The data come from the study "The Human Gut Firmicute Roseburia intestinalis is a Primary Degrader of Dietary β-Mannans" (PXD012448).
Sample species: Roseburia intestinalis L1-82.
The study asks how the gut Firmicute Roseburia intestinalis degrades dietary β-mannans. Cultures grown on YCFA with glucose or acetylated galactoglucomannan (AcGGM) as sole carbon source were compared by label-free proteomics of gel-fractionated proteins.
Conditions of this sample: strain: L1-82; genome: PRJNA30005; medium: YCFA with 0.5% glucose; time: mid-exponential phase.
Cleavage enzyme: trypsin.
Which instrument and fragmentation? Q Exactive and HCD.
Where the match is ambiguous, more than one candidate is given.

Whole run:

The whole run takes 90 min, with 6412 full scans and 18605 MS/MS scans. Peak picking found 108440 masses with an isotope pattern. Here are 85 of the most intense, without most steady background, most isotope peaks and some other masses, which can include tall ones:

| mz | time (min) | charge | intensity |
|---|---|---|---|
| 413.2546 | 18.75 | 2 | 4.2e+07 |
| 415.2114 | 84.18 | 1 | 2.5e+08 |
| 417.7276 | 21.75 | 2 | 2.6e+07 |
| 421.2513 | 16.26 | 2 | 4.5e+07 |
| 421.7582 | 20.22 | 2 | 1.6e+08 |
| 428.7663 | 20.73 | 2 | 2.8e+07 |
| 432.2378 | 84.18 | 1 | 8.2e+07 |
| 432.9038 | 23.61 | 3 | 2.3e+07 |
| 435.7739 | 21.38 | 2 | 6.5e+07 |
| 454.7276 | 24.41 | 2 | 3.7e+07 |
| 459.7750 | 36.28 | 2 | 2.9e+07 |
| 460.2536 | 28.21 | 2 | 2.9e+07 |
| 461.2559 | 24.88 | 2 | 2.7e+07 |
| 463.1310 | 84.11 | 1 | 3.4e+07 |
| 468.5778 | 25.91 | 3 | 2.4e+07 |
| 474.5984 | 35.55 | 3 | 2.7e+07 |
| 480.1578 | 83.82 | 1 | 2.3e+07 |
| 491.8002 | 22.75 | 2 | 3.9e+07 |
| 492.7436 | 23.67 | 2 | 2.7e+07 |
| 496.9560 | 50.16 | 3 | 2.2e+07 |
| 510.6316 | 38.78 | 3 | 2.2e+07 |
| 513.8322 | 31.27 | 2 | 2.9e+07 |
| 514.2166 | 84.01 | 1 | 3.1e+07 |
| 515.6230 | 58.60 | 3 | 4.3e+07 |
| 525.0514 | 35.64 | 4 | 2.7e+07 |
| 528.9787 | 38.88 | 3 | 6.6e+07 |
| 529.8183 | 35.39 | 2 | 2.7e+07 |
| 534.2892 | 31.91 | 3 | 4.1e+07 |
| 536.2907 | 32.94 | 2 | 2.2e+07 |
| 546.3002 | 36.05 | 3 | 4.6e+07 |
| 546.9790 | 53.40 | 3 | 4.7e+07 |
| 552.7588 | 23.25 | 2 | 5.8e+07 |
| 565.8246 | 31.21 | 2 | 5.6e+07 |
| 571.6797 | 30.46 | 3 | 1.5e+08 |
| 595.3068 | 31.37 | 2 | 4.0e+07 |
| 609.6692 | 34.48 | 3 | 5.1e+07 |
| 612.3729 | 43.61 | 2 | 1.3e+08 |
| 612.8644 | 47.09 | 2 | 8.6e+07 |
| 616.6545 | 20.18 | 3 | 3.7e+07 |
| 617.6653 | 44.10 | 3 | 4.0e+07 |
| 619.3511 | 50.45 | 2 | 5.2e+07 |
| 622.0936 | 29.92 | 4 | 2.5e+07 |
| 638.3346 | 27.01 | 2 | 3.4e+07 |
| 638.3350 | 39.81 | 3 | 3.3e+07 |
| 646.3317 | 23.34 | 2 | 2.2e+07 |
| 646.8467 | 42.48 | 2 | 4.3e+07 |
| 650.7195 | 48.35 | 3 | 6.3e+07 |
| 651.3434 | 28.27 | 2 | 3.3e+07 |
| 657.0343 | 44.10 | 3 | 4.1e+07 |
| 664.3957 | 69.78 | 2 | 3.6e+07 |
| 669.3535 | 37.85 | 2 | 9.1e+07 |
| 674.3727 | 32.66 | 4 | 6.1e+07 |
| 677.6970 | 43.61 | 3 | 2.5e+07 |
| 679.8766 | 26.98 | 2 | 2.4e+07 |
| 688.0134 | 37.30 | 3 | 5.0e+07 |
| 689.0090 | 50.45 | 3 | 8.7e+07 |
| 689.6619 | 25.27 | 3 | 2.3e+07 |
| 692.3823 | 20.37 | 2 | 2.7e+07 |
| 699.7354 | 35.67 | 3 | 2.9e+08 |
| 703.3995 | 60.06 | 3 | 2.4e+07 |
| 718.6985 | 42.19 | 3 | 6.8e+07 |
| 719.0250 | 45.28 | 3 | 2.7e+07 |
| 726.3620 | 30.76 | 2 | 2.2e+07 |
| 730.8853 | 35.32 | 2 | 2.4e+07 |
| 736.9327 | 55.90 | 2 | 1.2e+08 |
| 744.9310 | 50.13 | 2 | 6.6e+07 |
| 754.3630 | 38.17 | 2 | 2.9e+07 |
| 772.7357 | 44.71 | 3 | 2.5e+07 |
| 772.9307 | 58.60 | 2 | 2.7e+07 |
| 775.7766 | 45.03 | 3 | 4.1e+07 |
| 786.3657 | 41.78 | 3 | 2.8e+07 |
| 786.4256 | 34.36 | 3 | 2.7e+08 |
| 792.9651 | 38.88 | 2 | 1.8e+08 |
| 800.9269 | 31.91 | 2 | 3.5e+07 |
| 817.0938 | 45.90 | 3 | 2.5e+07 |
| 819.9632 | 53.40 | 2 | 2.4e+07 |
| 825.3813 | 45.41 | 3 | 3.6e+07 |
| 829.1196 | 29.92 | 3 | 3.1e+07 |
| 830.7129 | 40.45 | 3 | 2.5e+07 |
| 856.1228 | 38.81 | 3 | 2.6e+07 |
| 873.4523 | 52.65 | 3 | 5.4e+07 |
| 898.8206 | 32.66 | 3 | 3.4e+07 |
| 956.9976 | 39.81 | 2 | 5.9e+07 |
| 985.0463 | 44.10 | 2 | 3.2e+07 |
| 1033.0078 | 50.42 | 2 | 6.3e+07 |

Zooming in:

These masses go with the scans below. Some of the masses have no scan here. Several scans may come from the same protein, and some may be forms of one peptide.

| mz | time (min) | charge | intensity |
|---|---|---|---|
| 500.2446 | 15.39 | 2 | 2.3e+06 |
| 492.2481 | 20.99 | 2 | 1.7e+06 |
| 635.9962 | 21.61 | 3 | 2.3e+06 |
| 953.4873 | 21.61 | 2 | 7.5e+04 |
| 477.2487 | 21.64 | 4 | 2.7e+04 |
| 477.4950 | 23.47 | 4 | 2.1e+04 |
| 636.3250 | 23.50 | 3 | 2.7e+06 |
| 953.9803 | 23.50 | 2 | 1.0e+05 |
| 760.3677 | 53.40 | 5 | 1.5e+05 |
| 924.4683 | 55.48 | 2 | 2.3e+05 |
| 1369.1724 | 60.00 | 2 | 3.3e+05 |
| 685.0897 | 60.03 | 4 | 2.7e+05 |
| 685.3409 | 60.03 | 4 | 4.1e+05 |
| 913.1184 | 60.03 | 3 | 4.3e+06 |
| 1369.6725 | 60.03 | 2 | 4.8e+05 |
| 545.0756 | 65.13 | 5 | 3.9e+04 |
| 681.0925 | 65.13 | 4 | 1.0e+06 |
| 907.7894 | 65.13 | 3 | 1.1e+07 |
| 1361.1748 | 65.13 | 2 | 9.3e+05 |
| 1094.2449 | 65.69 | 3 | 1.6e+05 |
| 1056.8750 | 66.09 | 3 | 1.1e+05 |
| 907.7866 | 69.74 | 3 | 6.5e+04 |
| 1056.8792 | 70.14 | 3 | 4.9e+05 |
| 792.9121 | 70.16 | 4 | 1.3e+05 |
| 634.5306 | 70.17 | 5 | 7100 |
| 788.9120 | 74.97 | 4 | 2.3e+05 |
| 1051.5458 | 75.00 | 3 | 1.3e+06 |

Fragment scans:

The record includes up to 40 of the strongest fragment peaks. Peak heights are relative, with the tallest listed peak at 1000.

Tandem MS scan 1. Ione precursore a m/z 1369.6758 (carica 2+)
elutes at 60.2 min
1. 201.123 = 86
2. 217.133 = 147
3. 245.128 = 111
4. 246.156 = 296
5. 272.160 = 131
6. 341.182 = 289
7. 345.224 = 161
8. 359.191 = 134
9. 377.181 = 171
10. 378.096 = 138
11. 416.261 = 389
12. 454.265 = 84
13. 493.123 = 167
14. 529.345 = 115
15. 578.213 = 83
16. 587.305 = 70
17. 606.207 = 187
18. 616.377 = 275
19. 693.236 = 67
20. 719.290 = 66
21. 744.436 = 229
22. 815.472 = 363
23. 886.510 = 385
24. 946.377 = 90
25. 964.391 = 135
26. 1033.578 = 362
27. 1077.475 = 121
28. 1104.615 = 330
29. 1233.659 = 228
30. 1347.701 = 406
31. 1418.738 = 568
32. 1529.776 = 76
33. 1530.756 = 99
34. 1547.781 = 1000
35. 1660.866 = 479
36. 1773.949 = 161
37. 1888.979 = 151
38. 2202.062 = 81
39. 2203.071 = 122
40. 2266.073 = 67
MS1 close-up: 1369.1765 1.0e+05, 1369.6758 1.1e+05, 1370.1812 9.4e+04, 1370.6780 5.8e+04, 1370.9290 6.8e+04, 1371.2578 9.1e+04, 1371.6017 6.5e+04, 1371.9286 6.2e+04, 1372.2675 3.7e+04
Fragment annotation:
201.123 int. LS
246.156 y2
272.160 b3
341.182 b4-18
345.224 y3
359.191 b4
378.096 int. DDM[Oxidation]
416.261 y4
454.265 b5-18
493.123 int. DDM[Oxidation]D
529.345 y5
587.305 b6
616.377 y6
744.436 y7
815.472 y8
886.510 y9
946.377 b9-18
964.391 b9
1033.578 y10
1077.475 b10
1104.615 y11
1233.659 y12
1347.701 y13
1418.738 y14
1529.776 y15-18
1530.756 y15-17
1547.781 y15
1660.866 y16
1773.949 y17
1888.979 y18
2202.062 y21-64
2203.071 y21-64+i
2266.073 y21
Leading candidate: TGLSIDDM[Oxidation]DLIEANEAFAAQSIAVAR with an M+1 precursor
How sure: 99%
Source protein: Acetyl-CoA acetyltransferase (ROSINTL182_05039, C7G582)

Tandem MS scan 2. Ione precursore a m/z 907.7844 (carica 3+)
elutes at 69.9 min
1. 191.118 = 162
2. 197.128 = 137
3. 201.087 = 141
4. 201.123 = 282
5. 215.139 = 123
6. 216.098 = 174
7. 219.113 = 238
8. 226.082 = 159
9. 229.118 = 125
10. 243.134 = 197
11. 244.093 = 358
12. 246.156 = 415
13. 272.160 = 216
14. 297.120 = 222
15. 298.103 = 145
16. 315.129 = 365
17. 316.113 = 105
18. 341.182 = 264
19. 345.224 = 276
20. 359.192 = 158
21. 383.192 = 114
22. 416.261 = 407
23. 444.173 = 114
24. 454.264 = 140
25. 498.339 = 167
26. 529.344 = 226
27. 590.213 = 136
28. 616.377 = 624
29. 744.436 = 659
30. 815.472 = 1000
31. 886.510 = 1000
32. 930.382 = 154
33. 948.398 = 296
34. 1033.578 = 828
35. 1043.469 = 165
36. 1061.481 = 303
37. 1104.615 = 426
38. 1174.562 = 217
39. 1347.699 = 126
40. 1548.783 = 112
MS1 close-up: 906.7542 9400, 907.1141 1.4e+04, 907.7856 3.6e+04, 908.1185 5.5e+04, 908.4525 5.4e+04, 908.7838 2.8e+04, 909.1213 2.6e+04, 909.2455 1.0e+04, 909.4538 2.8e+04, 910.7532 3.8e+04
Fragment annotation:
191.118 int. AF-28
201.087 int. EA
201.123 int. LS
215.139 int. IE-28
216.098 int. QS
219.113 int. AF
226.082 int. NE-18
229.118 int. ID
243.134 int. IE
244.093 int. NE
246.156 y2
272.160 b3
297.120 int. EAN-18
315.129 int. EAN
341.182 b4-18
345.224 y3
359.192 b4
416.261 y4
444.173 int. EANE
454.264 b5-18
529.344 y5
616.377 y6
744.436 y7
815.472 y8
886.510 y9
930.382 b9-18
948.398 b9
1033.578 y10
1043.469 b10-18
1061.481 b10
1104.615 y11
1174.562 b11
1347.699 y13
Leading candidate: TGLSIDDMDLIEANEAFAAQSIAVAR
How sure: 99%
Source protein: Acetyl-CoA acetyltransferase (ROSINTL182_05039, C7G582)

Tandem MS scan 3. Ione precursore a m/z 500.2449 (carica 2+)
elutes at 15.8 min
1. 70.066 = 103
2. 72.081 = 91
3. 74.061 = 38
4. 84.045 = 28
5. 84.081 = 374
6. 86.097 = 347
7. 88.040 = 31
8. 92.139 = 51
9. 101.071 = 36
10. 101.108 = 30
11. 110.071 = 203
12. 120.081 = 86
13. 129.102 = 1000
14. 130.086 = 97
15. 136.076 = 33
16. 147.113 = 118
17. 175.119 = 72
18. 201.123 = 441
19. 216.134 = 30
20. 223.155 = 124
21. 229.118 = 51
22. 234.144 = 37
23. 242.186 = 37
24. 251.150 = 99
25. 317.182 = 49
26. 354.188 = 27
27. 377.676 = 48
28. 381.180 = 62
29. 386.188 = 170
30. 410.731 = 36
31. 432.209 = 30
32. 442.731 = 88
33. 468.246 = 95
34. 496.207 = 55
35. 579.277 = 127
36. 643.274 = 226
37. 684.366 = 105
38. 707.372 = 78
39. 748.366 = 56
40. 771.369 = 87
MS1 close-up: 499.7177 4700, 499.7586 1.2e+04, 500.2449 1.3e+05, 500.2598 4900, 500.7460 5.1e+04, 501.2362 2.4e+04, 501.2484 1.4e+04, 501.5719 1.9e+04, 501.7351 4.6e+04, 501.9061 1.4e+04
Fragment annotation:
84.081 imm K-17
86.097 imm L/I
88.040 a1
101.108 imm K
120.081 imm F
129.102 y1-18
130.086 y1-17
147.113 y1
201.123 a2
216.134 y2-18
229.118 b2
234.144 y2
242.186 int. LK
317.182 y3-64
354.188 y6-64^2
377.676 y6-17^2
381.180 y3
386.188 y6^2
410.731 y7-64^2
432.209 y4-64
442.731 y7^2
468.246 precursor-64^2
496.207 y4
579.277 y5-64
643.274 y5
707.372 y6-64
771.369 y6
Leading candidate: DLKFDM[Oxidation]SK
How sure: 99%
Source protein: Acetyl-CoA acetyltransferase (ROSINTL182_05039, C7G582)

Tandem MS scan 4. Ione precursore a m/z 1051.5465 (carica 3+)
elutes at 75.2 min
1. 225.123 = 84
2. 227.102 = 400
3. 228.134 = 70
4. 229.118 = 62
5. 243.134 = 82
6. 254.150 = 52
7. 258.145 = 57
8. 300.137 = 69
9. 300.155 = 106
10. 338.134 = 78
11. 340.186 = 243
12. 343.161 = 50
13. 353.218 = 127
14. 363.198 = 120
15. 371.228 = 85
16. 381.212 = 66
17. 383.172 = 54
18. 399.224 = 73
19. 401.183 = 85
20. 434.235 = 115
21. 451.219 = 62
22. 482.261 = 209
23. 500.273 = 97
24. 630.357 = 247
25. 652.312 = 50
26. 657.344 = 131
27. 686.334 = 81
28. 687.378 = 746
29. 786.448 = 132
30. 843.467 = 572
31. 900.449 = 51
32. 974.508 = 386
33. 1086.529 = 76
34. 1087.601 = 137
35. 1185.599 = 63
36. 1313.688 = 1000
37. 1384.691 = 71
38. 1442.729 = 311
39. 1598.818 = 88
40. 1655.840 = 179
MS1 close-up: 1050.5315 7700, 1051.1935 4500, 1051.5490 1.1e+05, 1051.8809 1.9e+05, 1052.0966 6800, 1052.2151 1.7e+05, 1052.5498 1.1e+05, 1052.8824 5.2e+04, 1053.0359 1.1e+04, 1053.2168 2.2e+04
Fragment annotation:
225.123 b2-18
227.102 int. EP
228.134 int. VAG
229.118 int. VE
243.134 b2
254.150 int. VGP
258.145 int. GVT
300.137 int. PMA
300.155 b3
340.186 int. PEI
343.161 int. GGVE
353.218 int. VGPV
363.198 y3
371.228 a4
381.212 b4-18
399.224 b4
401.183 int. TPMA
434.235 y4
482.261 b5-18
500.273 b5
630.357 y6
657.344 y13^2
686.334 int. PMATWV
687.378 y7
786.448 y8
843.467 y9
900.449 b9
974.508 y10
1086.529 b10
1087.601 y11
1185.599 b11
1313.688 y13
1384.691 b14
1442.729 y14
1598.818 y16
1655.840 y17
Leading candidate: ELGVTPMATWVAGALGGVEPEIMGVGPVASTR
How sure: 99%
Source protein: Acetyl-CoA acetyltransferase (ROSINTL182_05039, C7G582)

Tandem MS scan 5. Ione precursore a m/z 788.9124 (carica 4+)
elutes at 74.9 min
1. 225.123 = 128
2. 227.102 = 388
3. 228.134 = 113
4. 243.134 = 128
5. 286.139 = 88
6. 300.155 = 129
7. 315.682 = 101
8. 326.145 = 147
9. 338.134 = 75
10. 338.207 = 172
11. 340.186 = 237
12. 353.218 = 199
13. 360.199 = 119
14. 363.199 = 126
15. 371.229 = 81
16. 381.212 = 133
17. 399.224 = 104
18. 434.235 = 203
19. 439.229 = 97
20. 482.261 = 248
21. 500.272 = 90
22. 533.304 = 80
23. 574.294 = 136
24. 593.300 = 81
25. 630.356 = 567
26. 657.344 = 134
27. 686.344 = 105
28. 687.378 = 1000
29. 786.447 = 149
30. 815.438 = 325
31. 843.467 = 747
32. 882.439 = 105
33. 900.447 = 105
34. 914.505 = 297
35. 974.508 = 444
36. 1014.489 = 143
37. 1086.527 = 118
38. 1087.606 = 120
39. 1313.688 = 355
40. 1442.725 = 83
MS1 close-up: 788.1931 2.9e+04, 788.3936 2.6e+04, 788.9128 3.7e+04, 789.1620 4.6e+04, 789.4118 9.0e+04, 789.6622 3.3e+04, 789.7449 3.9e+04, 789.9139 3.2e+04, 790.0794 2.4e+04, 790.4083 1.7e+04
The same neutral mass as scan 4, in a different charge state and at about the same time. The peaks in common include that scan's y6, y7, y8, y9, y10, y13, y13^2 and y14.
Fragment annotation:
225.123 b2-18
227.102 int. EP
228.134 int. VAG
243.134 b2
286.139 int. GVE
300.155 b3
315.682 y6^2
340.186 int. PEI
353.218 int. VGPV
363.199 y3
371.229 a4
381.212 b4-18
399.224 b4
434.235 y4
482.261 b5-18
500.272 b5
533.304 y5
630.356 y6
657.344 y13^2
687.378 y7
786.447 y8
843.467 y9
882.439 b9-18
900.447 b9
974.508 y10
1086.527 b10
1313.688 y13
1442.725 y14
Leading candidate: ELGVTPMATWVAGALGGVEPEIMGVGPVASTR
How sure: 99%
Source protein: Acetyl-CoA acetyltransferase (ROSINTL182_05039, C7G582)

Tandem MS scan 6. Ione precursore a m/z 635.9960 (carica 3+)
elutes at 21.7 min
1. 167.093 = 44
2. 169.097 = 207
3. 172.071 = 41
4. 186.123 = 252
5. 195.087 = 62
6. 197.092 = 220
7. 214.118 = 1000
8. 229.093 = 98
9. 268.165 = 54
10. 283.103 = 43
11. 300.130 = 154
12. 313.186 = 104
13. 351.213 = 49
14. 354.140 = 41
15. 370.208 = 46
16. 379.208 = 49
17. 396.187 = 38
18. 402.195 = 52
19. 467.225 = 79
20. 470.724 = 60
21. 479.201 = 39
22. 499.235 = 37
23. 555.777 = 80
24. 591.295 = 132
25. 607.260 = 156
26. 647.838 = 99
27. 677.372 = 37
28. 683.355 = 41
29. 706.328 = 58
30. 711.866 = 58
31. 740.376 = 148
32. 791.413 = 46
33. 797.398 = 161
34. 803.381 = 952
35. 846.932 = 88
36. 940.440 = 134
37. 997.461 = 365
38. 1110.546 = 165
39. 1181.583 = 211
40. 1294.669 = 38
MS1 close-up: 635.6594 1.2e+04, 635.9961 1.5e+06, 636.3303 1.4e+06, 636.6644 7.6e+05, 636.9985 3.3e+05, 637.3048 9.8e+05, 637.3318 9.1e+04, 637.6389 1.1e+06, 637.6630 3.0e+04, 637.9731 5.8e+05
Fragment annotation:
167.093 int. GH-28
172.071 int. NG
186.123 a2
195.087 int. GH
197.092 b2-17
214.118 b2
229.093 int. NGG
300.130 int. NGGA
313.186 b3
379.208 int. ALGH
402.195 y8^2
467.225 b5-17
470.724 y9^2
479.201 y4
499.235 y10^2
555.777 y11^2
591.295 y12^2
607.260 y6
647.838 y13^2
683.355 y14^2
706.328 y7
711.866 y15^2
740.376 y16^2
797.398 y17^2
803.381 y8
846.932 y18^2
940.440 y9
997.461 y10
1110.546 y11
1181.583 y12
1294.669 y13
Leading candidate: VNVNGGAIALGHPVGASGC[Carbamidomethyl]R
How sure: 99%
Source protein: Acetyl-CoA acetyltransferase (ROSINTL182_05039, C7G582)

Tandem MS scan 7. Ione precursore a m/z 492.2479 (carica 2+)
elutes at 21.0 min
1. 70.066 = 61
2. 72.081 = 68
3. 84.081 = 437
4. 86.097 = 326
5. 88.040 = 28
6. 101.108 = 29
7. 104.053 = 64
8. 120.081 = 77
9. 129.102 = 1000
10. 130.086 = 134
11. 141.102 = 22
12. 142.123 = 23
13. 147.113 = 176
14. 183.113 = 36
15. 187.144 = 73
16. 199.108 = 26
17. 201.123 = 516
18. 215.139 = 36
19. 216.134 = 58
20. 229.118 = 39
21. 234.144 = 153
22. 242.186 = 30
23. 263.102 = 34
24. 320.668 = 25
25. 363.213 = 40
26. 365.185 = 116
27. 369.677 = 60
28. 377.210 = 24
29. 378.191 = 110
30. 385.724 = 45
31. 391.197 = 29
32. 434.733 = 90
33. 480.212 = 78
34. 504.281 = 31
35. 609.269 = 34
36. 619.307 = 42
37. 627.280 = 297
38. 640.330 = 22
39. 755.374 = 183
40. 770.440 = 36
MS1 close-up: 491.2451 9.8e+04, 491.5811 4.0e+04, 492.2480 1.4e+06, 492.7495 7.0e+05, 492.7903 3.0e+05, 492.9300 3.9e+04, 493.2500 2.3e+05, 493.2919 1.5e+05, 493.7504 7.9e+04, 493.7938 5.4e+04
Relative to scan 3, the neutral mass is about 15.99 Da lighter. The peaks in common include scan 3's b2, y1 and y2. Shifted by that mass, divided by the ion's charge: scan 3's y3 to 365.185, y4 to 480.212, y5 to 627.280, y6 to 755.374, y6^2 to 378.191.
Fragment annotation:
84.081 imm K-17
86.097 imm L/I
88.040 a1
101.108 imm K
104.053 imm M
120.081 imm F
129.102 y1-18
130.086 y1-17
147.113 y1
201.123 a2
216.134 y2-18
229.118 b2
234.144 y2
242.186 int. LK
263.102 int. FD
365.185 y3
369.677 y6-17^2
378.191 y6^2
391.197 int. KFD
434.733 y7^2
480.212 y4
504.281 b4
609.269 y5-18
619.307 b5
627.280 y5
755.374 y6
Leading candidate: DLKFDMSK
How sure: 99%
Source protein: Acetyl-CoA acetyltransferase (ROSINTL182_05039, C7G582)

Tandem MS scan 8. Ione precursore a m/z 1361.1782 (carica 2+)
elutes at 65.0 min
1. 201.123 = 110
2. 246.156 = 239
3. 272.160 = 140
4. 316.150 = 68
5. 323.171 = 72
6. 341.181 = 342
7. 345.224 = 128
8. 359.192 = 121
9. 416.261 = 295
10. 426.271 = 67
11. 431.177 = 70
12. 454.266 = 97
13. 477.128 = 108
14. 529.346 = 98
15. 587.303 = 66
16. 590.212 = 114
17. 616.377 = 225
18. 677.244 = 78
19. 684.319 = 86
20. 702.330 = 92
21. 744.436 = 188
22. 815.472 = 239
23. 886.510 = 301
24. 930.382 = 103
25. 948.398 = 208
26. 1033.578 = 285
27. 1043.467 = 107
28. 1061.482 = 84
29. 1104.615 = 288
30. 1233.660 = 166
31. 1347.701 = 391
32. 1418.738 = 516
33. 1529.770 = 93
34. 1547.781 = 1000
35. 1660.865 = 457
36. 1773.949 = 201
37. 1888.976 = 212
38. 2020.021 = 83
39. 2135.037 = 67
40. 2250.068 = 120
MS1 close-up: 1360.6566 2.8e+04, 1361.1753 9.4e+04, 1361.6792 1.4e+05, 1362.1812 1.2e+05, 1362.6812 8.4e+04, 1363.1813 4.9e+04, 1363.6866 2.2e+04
Same neutral mass as scan 2, at another charge, but 5 min earlier. Recurring here: scan 2's y5, y6, y7, y8, y9, y10, y11 and y13.
Fragment annotation:
201.123 int. LS
246.156 y2
272.160 b3
316.150 int. SID
341.181 b4-18
345.224 y3
359.192 b4
416.261 y4
431.177 int. SIDD
454.266 b5-18
477.128 int. DDMD
529.346 y5
587.303 b6
616.377 y6
684.319 b7-18
702.330 b7
744.436 y7
815.472 y8
886.510 y9
930.382 b9-18
948.398 b9
1033.578 y10
1043.467 b10-18
1061.482 b10
1104.615 y11
1233.660 y12
1347.701 y13
1418.738 y14
1529.770 y15-18
1547.781 y15
1660.865 y16
1773.949 y17
1888.976 y18
2020.021 y19
2135.037 y20
2250.068 y21
Leading candidate: TGLSIDDMDLIEANEAFAAQSIAVAR
How sure: 99%
Source protein: Acetyl-CoA acetyltransferase (ROSINTL182_05039, C7G582)

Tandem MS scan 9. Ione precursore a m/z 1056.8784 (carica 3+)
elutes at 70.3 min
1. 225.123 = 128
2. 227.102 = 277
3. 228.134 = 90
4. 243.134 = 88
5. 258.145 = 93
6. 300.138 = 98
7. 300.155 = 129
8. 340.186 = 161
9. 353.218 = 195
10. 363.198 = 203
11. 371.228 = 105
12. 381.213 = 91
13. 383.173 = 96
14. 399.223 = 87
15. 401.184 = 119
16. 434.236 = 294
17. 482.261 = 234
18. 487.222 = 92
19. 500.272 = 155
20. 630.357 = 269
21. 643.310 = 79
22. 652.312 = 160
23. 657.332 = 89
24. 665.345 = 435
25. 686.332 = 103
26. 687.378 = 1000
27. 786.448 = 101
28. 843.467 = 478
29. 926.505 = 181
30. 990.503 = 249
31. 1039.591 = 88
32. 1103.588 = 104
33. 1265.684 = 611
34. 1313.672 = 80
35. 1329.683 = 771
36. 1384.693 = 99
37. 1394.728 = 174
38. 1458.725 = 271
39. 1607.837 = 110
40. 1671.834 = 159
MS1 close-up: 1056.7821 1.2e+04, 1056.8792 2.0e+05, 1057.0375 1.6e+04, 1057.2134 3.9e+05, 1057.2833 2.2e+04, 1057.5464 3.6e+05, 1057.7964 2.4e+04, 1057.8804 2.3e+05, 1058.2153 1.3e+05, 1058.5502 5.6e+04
Compared with scan 5, this peptide measures about 15.99 Da heavier. Recurring here: scan 5's b4, b5, y3, y4, y6, y7, y8 and y9. Moved by the same mass, divided by the ion's charge: that scan's y10 to 990.503, y13 to 1329.683, y13^2 to 665.345, y14 to 1458.725.
Fragment annotation:
225.123 b2-18
227.102 int. EP
228.134 int. VAG
243.134 b2
258.145 int. GVT
300.138 int. PMA
300.155 b3
340.186 int. PEI
353.218 int. VGPV
363.198 y3
371.228 a4
381.213 b4-18
399.223 b4
401.184 int. TPMA
434.236 y4
482.261 b5-18
487.222 int. PEIM[Oxidation]
500.272 b5
630.357 y6
643.310 int. PEIM[Oxidation]GV
665.345 y13^2
686.332 int. PMATWV
687.378 y7
786.448 y8
843.467 y9
926.505 y10-64
990.503 y10
1039.591 y11-64
1103.588 y11
1265.684 y13-64
1329.683 y13
1384.693 b14
1394.728 y14-64
1458.725 y14
1607.837 y17-64
1671.834 y17
Leading candidate: ELGVTPMATWVAGALGGVEPEIM[Oxidation]GVGPVASTR
How sure: 99%
Source protein: Acetyl-CoA acetyltransferase (ROSINTL182_05039, C7G582)

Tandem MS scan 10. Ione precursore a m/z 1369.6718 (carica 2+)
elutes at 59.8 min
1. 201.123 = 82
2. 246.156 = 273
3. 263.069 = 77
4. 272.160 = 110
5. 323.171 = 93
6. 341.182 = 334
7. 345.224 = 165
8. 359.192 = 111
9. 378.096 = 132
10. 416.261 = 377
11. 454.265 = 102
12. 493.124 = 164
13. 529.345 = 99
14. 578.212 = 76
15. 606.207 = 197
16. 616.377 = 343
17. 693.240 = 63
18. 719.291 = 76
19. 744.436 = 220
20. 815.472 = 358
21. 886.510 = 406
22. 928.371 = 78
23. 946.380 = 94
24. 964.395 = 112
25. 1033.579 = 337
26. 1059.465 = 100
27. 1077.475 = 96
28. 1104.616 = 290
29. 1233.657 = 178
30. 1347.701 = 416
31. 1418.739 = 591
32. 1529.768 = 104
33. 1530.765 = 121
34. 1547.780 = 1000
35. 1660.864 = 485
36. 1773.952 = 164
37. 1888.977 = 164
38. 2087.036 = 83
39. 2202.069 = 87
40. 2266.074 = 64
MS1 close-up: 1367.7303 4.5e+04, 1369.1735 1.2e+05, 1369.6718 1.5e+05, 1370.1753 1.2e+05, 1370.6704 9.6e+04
Fragment annotation:
201.123 int. LS
246.156 y2
263.069 int. DM[Oxidation]
272.160 b3
341.182 b4-18
345.224 y3
359.192 b4
378.096 int. DDM[Oxidation]
416.261 y4
454.265 b5-18
493.124 int. DDM[Oxidation]D
529.345 y5
616.377 y6
744.436 y7
815.472 y8
886.510 y9
946.380 b9-18
964.395 b9
1033.579 y10
1059.465 b10-18
1077.475 b10
1104.616 y11
1233.657 y12
1347.701 y13
1418.739 y14
1529.768 y15-18
1530.765 y15-17
1547.780 y15
1660.864 y16
1773.952 y17
1888.977 y18
2087.036 y20-64
2202.069 y21-64
2266.074 y21
Leading candidate: TGLSIDDM[Oxidation]DLIEANEAFAAQSIAVAR with an M+1 precursor
How sure: 99%
Source protein: Acetyl-CoA acetyltransferase (ROSINTL182_05039, C7G582)

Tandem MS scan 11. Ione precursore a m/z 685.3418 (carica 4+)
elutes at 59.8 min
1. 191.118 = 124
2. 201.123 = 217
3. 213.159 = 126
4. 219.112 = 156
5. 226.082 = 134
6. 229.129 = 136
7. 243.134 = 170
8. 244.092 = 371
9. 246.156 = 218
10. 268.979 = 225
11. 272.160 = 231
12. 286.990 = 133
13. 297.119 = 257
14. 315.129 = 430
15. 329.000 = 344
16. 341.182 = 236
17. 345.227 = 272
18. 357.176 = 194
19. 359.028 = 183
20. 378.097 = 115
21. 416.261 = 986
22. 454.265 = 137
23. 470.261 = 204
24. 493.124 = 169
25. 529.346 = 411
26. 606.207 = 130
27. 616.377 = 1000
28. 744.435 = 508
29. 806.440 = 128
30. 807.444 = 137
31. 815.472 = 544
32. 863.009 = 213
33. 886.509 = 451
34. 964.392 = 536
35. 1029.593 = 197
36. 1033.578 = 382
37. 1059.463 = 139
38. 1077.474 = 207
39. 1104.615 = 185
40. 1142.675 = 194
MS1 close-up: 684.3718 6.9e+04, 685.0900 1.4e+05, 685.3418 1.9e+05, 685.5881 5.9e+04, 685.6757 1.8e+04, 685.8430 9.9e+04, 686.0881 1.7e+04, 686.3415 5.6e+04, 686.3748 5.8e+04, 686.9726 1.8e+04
Fragment annotation:
191.118 int. AF-28
201.123 int. LS
219.112 int. AF
226.082 int. NE-18
229.129 y2-17
243.134 int. IE
244.092 int. NE
246.156 y2
272.160 b3
297.119 int. EAN-18
315.129 int. EAN
341.182 b4-18
345.227 y3
378.097 int. DDM[Oxidation]
416.261 y4
454.265 b5-18
493.124 int. DDM[Oxidation]D
529.346 y5
616.377 y6
744.435 y7
815.472 y8
886.509 y9
964.392 b9
1033.578 y10
1059.463 b10-18
1077.474 b10
1104.615 y11
Leading candidate: TGLSIDDM[Oxidation]DLIEANEAFAAQSIAVAR with an M+1 precursor
How sure: 95%
Source protein: Acetyl-CoA acetyltransferase (ROSINTL182_05039, C7G582)

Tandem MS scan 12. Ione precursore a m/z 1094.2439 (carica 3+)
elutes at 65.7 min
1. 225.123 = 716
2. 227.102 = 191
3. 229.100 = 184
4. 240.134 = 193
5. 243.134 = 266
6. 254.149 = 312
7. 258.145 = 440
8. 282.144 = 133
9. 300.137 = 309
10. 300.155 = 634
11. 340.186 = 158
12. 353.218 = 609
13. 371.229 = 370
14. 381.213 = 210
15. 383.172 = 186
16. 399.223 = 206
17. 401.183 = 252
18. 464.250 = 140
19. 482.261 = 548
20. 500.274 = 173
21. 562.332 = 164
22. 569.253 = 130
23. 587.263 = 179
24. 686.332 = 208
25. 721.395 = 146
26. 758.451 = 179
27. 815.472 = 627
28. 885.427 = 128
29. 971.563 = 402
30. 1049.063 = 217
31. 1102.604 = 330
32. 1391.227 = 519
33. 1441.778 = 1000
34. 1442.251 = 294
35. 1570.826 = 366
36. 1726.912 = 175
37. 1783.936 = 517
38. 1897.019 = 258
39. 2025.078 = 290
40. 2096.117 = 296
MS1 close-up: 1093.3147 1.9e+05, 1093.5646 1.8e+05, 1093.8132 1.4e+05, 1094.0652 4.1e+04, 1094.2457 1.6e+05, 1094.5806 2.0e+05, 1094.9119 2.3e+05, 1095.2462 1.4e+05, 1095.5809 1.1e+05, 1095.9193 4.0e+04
Compared with scan 5, this peptide measures about 128.09 Da heavier. Shared peaks include that scan's b2, b3, b4 and b5. Shifted by that mass: scan 5's y4 to 562.332 (y5 here), y6 to 758.451 (y7 here), y7 to 815.472 (y8 here), y9 to 971.563 (y10 here), y10 to 1102.604 (y11 here).
Fragment annotation:
225.123 b2-18
227.102 int. EP
229.100 int. PM
240.134 int. GVT-18
243.134 b2
254.149 int. VGP
258.145 int. GVT
282.144 b3-18
300.137 int. PMA
300.155 b3
340.186 int. PEI
353.218 int. VGPV
371.229 a4
381.213 b4-18
399.223 b4
401.183 int. TPMA
482.261 b5-18
500.274 b5
562.332 y5
587.263 int. PMATW
686.332 int. PMATWV
721.395 y14^2
758.451 y7
815.472 y8
971.563 y10
1102.604 y11
1391.227 y28^2
1441.778 y14
1570.826 y15
1726.912 y17
1783.936 y18
1897.019 y19
2025.078 y21
2096.117 y22
Leading candidate: ELGVTPMATWVAGALGGVEPEIMGVGPVASTRK
How sure: 99%
Source protein: Acetyl-CoA acetyltransferase (ROSINTL182_05039, C7G582)

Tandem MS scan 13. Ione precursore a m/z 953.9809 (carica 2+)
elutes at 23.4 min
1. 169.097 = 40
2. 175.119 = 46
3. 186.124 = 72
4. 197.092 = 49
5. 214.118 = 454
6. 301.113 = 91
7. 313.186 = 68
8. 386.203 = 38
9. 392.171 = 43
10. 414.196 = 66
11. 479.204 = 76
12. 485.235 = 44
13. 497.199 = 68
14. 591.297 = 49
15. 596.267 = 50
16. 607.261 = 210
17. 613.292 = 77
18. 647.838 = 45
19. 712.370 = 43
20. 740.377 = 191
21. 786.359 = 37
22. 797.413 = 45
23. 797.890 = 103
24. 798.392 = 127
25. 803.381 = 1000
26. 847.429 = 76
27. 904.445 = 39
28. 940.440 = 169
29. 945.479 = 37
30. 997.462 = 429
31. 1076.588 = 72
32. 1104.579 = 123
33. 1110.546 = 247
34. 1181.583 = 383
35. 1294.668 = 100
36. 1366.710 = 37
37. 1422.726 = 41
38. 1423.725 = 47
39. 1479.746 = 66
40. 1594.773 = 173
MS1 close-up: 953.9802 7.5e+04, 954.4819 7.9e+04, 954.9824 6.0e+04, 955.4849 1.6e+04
Against scan 6, the neutral mass is about 0.98 Da heavier. The peaks in common include scan 6's y9, y10, y11, y12, y12^2, y13, y13^2 and y16^2. Shifted by that mass, divided by the ion's charge: that scan's y17^2 to 797.890, y18^2 to 847.429.
Fragment annotation:
175.119 y1
186.124 a2
197.092 b2-17
214.118 b2
301.113 int. N[Deamidated]GGA
313.186 b3
392.171 y3
479.204 y4
485.235 b5
591.297 y12^2
596.267 b7-17
607.261 y6
613.292 b7
647.838 y13^2
740.377 y16^2
786.359 y8-17
797.413 b9
797.890 y17^2
798.392 y17^2+i
803.381 y8
847.429 y18^2
904.445 y19^2
940.440 y9
997.462 y10
1076.588 a12
1104.579 b12
1110.546 y11
1181.583 y12
1294.668 y13
1422.726 y15
1423.725 y15+i
1479.746 y16
1594.773 y17
Leading candidate: VNVN[Deamidated]GGAIALGHPVGASGC[Carbamidomethyl]R
How sure: 99%
Source protein: Acetyl-CoA acetyltransferase (ROSINTL182_05039, C7G582)

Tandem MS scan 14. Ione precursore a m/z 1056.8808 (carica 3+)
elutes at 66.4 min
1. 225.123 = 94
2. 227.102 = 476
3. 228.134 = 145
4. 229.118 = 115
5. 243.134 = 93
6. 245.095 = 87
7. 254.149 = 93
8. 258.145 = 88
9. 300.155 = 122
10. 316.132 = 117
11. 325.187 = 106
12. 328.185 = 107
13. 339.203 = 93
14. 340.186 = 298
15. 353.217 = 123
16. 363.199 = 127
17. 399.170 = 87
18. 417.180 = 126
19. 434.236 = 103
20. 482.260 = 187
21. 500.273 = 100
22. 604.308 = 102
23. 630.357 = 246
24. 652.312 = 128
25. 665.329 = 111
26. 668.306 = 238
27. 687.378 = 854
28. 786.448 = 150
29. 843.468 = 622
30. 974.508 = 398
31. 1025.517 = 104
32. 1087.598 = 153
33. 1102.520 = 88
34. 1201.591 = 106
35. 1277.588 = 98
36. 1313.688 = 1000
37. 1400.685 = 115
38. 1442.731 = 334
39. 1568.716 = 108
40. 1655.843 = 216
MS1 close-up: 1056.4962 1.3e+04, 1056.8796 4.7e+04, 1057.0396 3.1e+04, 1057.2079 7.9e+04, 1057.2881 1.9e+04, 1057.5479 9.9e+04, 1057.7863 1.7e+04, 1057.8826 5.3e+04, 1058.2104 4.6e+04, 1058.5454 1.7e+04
The same precursor as scan 9, but 4 min earlier. A modification may sit on another residue here, which would move the fragments between the two sites. The peaks in common include that scan's b3, b5, y3, y4, y6, y7, y8 and y9.
Fragment annotation:
225.123 b2-18
227.102 int. EP
228.134 int. VAG
229.118 int. VE
243.134 b2
245.095 int. PM[Oxidation]
254.149 int. VGP
258.145 int. GVT
300.155 b3
316.132 int. PM[Oxidation]A
325.187 int. GPVA
340.186 int. PEI
353.217 int. VGPV
363.199 y3
417.180 int. TPM[Oxidation]A
434.236 y4
482.260 b5-18
500.273 b5
630.357 y6
687.378 y7
786.448 y8
843.468 y9
974.508 y10
1087.598 y11
1102.520 b10
1201.591 b11
1313.688 y13
1400.685 b14
1442.731 y14
1655.843 y17
Leading candidate: ELGVTPM[Oxidation]ATWVAGALGGVEPEIMGVGPVASTR
How sure: 99%
Source protein: Acetyl-CoA acetyltransferase (ROSINTL182_05039, C7G582)

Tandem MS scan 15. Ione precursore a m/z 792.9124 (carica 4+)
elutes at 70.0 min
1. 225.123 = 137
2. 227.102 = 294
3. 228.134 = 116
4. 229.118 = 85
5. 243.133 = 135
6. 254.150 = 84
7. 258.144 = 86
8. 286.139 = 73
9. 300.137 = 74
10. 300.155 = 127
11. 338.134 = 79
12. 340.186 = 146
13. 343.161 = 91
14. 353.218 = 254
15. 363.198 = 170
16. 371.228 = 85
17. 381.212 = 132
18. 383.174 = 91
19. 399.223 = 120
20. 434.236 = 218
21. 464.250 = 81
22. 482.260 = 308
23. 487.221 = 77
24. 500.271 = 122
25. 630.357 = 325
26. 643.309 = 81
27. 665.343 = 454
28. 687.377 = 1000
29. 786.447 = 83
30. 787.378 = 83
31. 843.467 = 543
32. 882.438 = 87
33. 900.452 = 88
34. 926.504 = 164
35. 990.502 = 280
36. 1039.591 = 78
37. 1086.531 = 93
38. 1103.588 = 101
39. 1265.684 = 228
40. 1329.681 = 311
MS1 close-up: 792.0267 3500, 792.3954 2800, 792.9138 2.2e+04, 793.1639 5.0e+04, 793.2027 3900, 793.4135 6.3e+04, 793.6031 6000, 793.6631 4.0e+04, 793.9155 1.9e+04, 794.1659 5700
The same neutral mass as scan 14, at another charge, but 4 min later. A modification may sit on another residue here, which would move the fragments between the two sites. The peaks in common include scan 14's b3, b5, y3, y4, y6, y7, y8 and y9.
Fragment annotation:
225.123 b2-18
227.102 int. EP
228.134 int. VAG
229.118 int. VE
243.133 b2
254.150 int. VGP
258.144 int. GVT
286.139 int. GVE
300.137 int. PMA
300.155 b3
340.186 int. PEI
343.161 int. GGVE
353.218 int. VGPV
363.198 y3
371.228 a4
381.212 b4-18
399.223 b4
434.236 y4
482.260 b5-18
487.221 int. PEIM[Oxidation]
500.271 b5
630.357 y6
643.309 int. PEIM[Oxidation]GV
665.343 y13^2
687.377 y7
786.447 y8
843.467 y9
882.438 b9-18
900.452 b9
926.504 y10-64
990.502 y10
1039.591 y11-64
1086.531 b10
1103.588 y11
1265.684 y13-64
1329.681 y13
Leading candidate: ELGVTPMATWVAGALGGVEPEIM[Oxidation]GVGPVASTR
How sure: 90%
Source protein: Acetyl-CoA acetyltransferase (ROSINTL182_05039, C7G582)

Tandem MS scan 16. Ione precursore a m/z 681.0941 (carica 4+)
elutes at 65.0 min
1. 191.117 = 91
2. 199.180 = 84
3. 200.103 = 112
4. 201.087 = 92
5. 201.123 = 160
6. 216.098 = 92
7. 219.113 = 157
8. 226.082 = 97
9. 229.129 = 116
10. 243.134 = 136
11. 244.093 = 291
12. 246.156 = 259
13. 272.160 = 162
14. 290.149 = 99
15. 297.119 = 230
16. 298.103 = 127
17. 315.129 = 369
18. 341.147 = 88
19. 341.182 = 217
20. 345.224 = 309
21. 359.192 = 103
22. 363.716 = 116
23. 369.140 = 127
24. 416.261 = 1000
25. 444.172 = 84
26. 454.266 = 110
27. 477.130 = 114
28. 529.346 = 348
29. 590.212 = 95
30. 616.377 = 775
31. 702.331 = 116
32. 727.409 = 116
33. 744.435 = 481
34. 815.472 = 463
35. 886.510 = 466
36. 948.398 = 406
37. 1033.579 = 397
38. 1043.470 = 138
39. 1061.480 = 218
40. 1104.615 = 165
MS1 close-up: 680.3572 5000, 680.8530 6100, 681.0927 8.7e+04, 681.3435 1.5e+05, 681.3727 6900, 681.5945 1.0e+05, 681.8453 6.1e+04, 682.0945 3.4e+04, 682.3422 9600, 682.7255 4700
Same neutral mass as scan 8, in a different charge state and at about the same time. Shared peaks include scan 8's y4, y5, y6, y7, y8, y9, y10 and y11.
Fragment annotation:
191.117 int. AF-28
200.103 int. AQ
201.087 int. EA
201.123 int. LS
216.098 int. QS
219.113 int. AF
226.082 int. NE-18
229.129 y2-17
243.134 int. IE
244.093 int. NE
246.156 y2
272.160 b3
290.149 int. AFA
297.119 int. EAN-18
315.129 int. EAN
341.182 b4-18
345.224 y3
359.192 b4
363.716 y7-18^2
416.261 y4
444.172 int. EANE
454.266 b5-18
477.130 int. DDMD
529.346 y5
616.377 y6
702.331 b7
727.409 y7-17
744.435 y7
815.472 y8
886.510 y9
948.398 b9
1033.579 y10
1043.470 b10-18
1061.480 b10
1104.615 y11
Leading candidate: TGLSIDDMDLIEANEAFAAQSIAVAR
How sure: 99%
Source protein: Acetyl-CoA acetyltransferase (ROSINTL182_05039, C7G582)

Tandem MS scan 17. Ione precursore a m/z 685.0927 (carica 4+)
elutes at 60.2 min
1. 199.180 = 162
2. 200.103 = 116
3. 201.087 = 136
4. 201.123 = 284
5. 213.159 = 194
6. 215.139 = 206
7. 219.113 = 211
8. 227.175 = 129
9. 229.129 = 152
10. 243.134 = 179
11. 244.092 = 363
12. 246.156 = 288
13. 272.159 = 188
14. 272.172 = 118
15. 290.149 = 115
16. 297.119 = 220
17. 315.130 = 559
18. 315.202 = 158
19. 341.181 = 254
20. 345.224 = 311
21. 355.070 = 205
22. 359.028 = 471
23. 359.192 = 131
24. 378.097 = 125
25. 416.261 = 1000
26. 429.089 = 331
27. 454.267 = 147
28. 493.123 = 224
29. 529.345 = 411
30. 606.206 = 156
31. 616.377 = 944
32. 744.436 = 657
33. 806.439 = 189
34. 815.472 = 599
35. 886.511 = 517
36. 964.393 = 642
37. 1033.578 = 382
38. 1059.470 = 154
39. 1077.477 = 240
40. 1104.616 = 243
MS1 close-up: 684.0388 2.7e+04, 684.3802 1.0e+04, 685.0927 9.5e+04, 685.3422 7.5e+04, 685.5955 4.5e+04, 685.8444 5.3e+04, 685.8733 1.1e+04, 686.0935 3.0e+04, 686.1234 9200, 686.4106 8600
Relative to scan 16, this peptide measures about 15.99 Da heavier. The peaks in common include scan 16's y4, y5, y6, y7, y8, y9, y10 and y11. Shifted by that mass: that scan's b9 to 964.393, b10 to 1077.477.
Fragment annotation:
199.180 int. LI-28
200.103 int. AQ
201.087 int. EA
201.123 int. LS
215.139 int. IE-28
219.113 int. AF
227.175 int. LI
229.129 y2-17
243.134 int. IE
244.092 int. NE
246.156 y2
272.159 b3
290.149 int. AFA
297.119 int. EAN-18
315.130 int. EAN
341.181 b4-18
345.224 y3
359.192 b4
378.097 int. DDM[Oxidation]
416.261 y4
454.267 b5-18
493.123 int. DDM[Oxidation]D
529.345 y5
616.377 y6
744.436 y7
815.472 y8
886.511 y9
964.393 b9
1033.578 y10
1059.470 b10-18
1077.477 b10
1104.616 y11
Leading candidate: TGLSIDDM[Oxidation]DLIEANEAFAAQSIAVAR
How sure: 99%
Source protein: Acetyl-CoA acetyltransferase (ROSINTL182_05039, C7G582)

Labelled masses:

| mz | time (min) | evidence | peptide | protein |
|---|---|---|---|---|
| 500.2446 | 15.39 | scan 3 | DLKFDM[Oxidation]SK | Acetyl-CoA acetyltransferase (C7G582) |
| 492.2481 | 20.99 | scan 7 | DLKFDMSK | Acetyl-CoA acetyltransferase (C7G582) |
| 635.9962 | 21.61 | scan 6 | VNVNGGAIALGHPVGASGC[Carbamidomethyl]R | Acetyl-CoA acetyltransferase (C7G582) |
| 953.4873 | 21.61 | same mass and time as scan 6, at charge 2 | VNVNGGAIALGHPVGASGC[Carbamidomethyl]R | Acetyl-CoA acetyltransferase (C7G582) |
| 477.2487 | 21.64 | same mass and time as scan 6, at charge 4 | VNVNGGAIALGHPVGASGC[Carbamidomethyl]R | Acetyl-CoA acetyltransferase (C7G582) |
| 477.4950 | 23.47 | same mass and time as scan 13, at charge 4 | VNVN[Deamidated]GGAIALGHPVGASGC[Carbamidomethyl]R | Acetyl-CoA acetyltransferase (C7G582) |
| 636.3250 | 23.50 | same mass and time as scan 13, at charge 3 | VNVN[Deamidated]GGAIALGHPVGASGC[Carbamidomethyl]R | Acetyl-CoA acetyltransferase (C7G582) |
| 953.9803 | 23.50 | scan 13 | VNVN[Deamidated]GGAIALGHPVGASGC[Carbamidomethyl]R | Acetyl-CoA acetyltransferase (C7G582) |
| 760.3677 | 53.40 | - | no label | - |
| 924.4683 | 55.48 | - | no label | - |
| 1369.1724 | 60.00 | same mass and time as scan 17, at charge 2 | TGLSIDDM[Oxidation]DLIEANEAFAAQSIAVAR | Acetyl-CoA acetyltransferase (C7G582) |
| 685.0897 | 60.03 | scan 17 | TGLSIDDM[Oxidation]DLIEANEAFAAQSIAVAR | Acetyl-CoA acetyltransferase (C7G582) |
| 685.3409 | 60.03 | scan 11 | TGLSIDDM[Oxidation]DLIEANEAFAAQSIAVAR with an M+1 precursor | Acetyl-CoA acetyltransferase (C7G582) |
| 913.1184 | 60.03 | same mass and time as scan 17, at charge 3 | TGLSIDDM[Oxidation]DLIEANEAFAAQSIAVAR | Acetyl-CoA acetyltransferase (C7G582) |
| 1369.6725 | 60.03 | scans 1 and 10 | TGLSIDDM[Oxidation]DLIEANEAFAAQSIAVAR with an M+1 precursor | Acetyl-CoA acetyltransferase (C7G582) |
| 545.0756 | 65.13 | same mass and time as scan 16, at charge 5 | TGLSIDDMDLIEANEAFAAQSIAVAR | Acetyl-CoA acetyltransferase (C7G582) |
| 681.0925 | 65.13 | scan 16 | TGLSIDDMDLIEANEAFAAQSIAVAR | Acetyl-CoA acetyltransferase (C7G582) |
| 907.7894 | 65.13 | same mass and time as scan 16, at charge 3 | TGLSIDDMDLIEANEAFAAQSIAVAR | Acetyl-CoA acetyltransferase (C7G582) |
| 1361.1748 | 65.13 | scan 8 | TGLSIDDMDLIEANEAFAAQSIAVAR | Acetyl-CoA acetyltransferase (C7G582) |
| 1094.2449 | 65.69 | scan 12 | ELGVTPMATWVAGALGGVEPEIMGVGPVASTRK | Acetyl-CoA acetyltransferase (C7G582) |
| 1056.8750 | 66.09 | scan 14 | ELGVTPM[Oxidation]ATWVAGALGGVEPEIMGVGPVASTR | Acetyl-CoA acetyltransferase (C7G582) |
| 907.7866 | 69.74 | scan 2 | TGLSIDDMDLIEANEAFAAQSIAVAR | Acetyl-CoA acetyltransferase (C7G582) |
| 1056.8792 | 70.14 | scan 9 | ELGVTPMATWVAGALGGVEPEIM[Oxidation]GVGPVASTR | Acetyl-CoA acetyltransferase (C7G582) |
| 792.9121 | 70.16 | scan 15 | ELGVTPMATWVAGALGGVEPEIM[Oxidation]GVGPVASTR | Acetyl-CoA acetyltransferase (C7G582) |
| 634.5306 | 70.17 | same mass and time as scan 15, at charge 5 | ELGVTPMATWVAGALGGVEPEIM[Oxidation]GVGPVASTR | Acetyl-CoA acetyltransferase (C7G582) |
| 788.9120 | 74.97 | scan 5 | ELGVTPMATWVAGALGGVEPEIMGVGPVASTR | Acetyl-CoA acetyltransferase (C7G582) |
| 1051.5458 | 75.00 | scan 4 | ELGVTPMATWVAGALGGVEPEIMGVGPVASTR | Acetyl-CoA acetyltransferase (C7G582) |

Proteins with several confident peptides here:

- Scans 1, 2, 3, 4, 5, 6, 7, 8, 9, 10, 11, 12, 13, 14, 15, 16 and 17: 5 peptides of Acetyl-CoA acetyltransferase (ROSINTL182_05039, C7G582). These scans cover residues 274-306 and 311-364 of its 399 residues.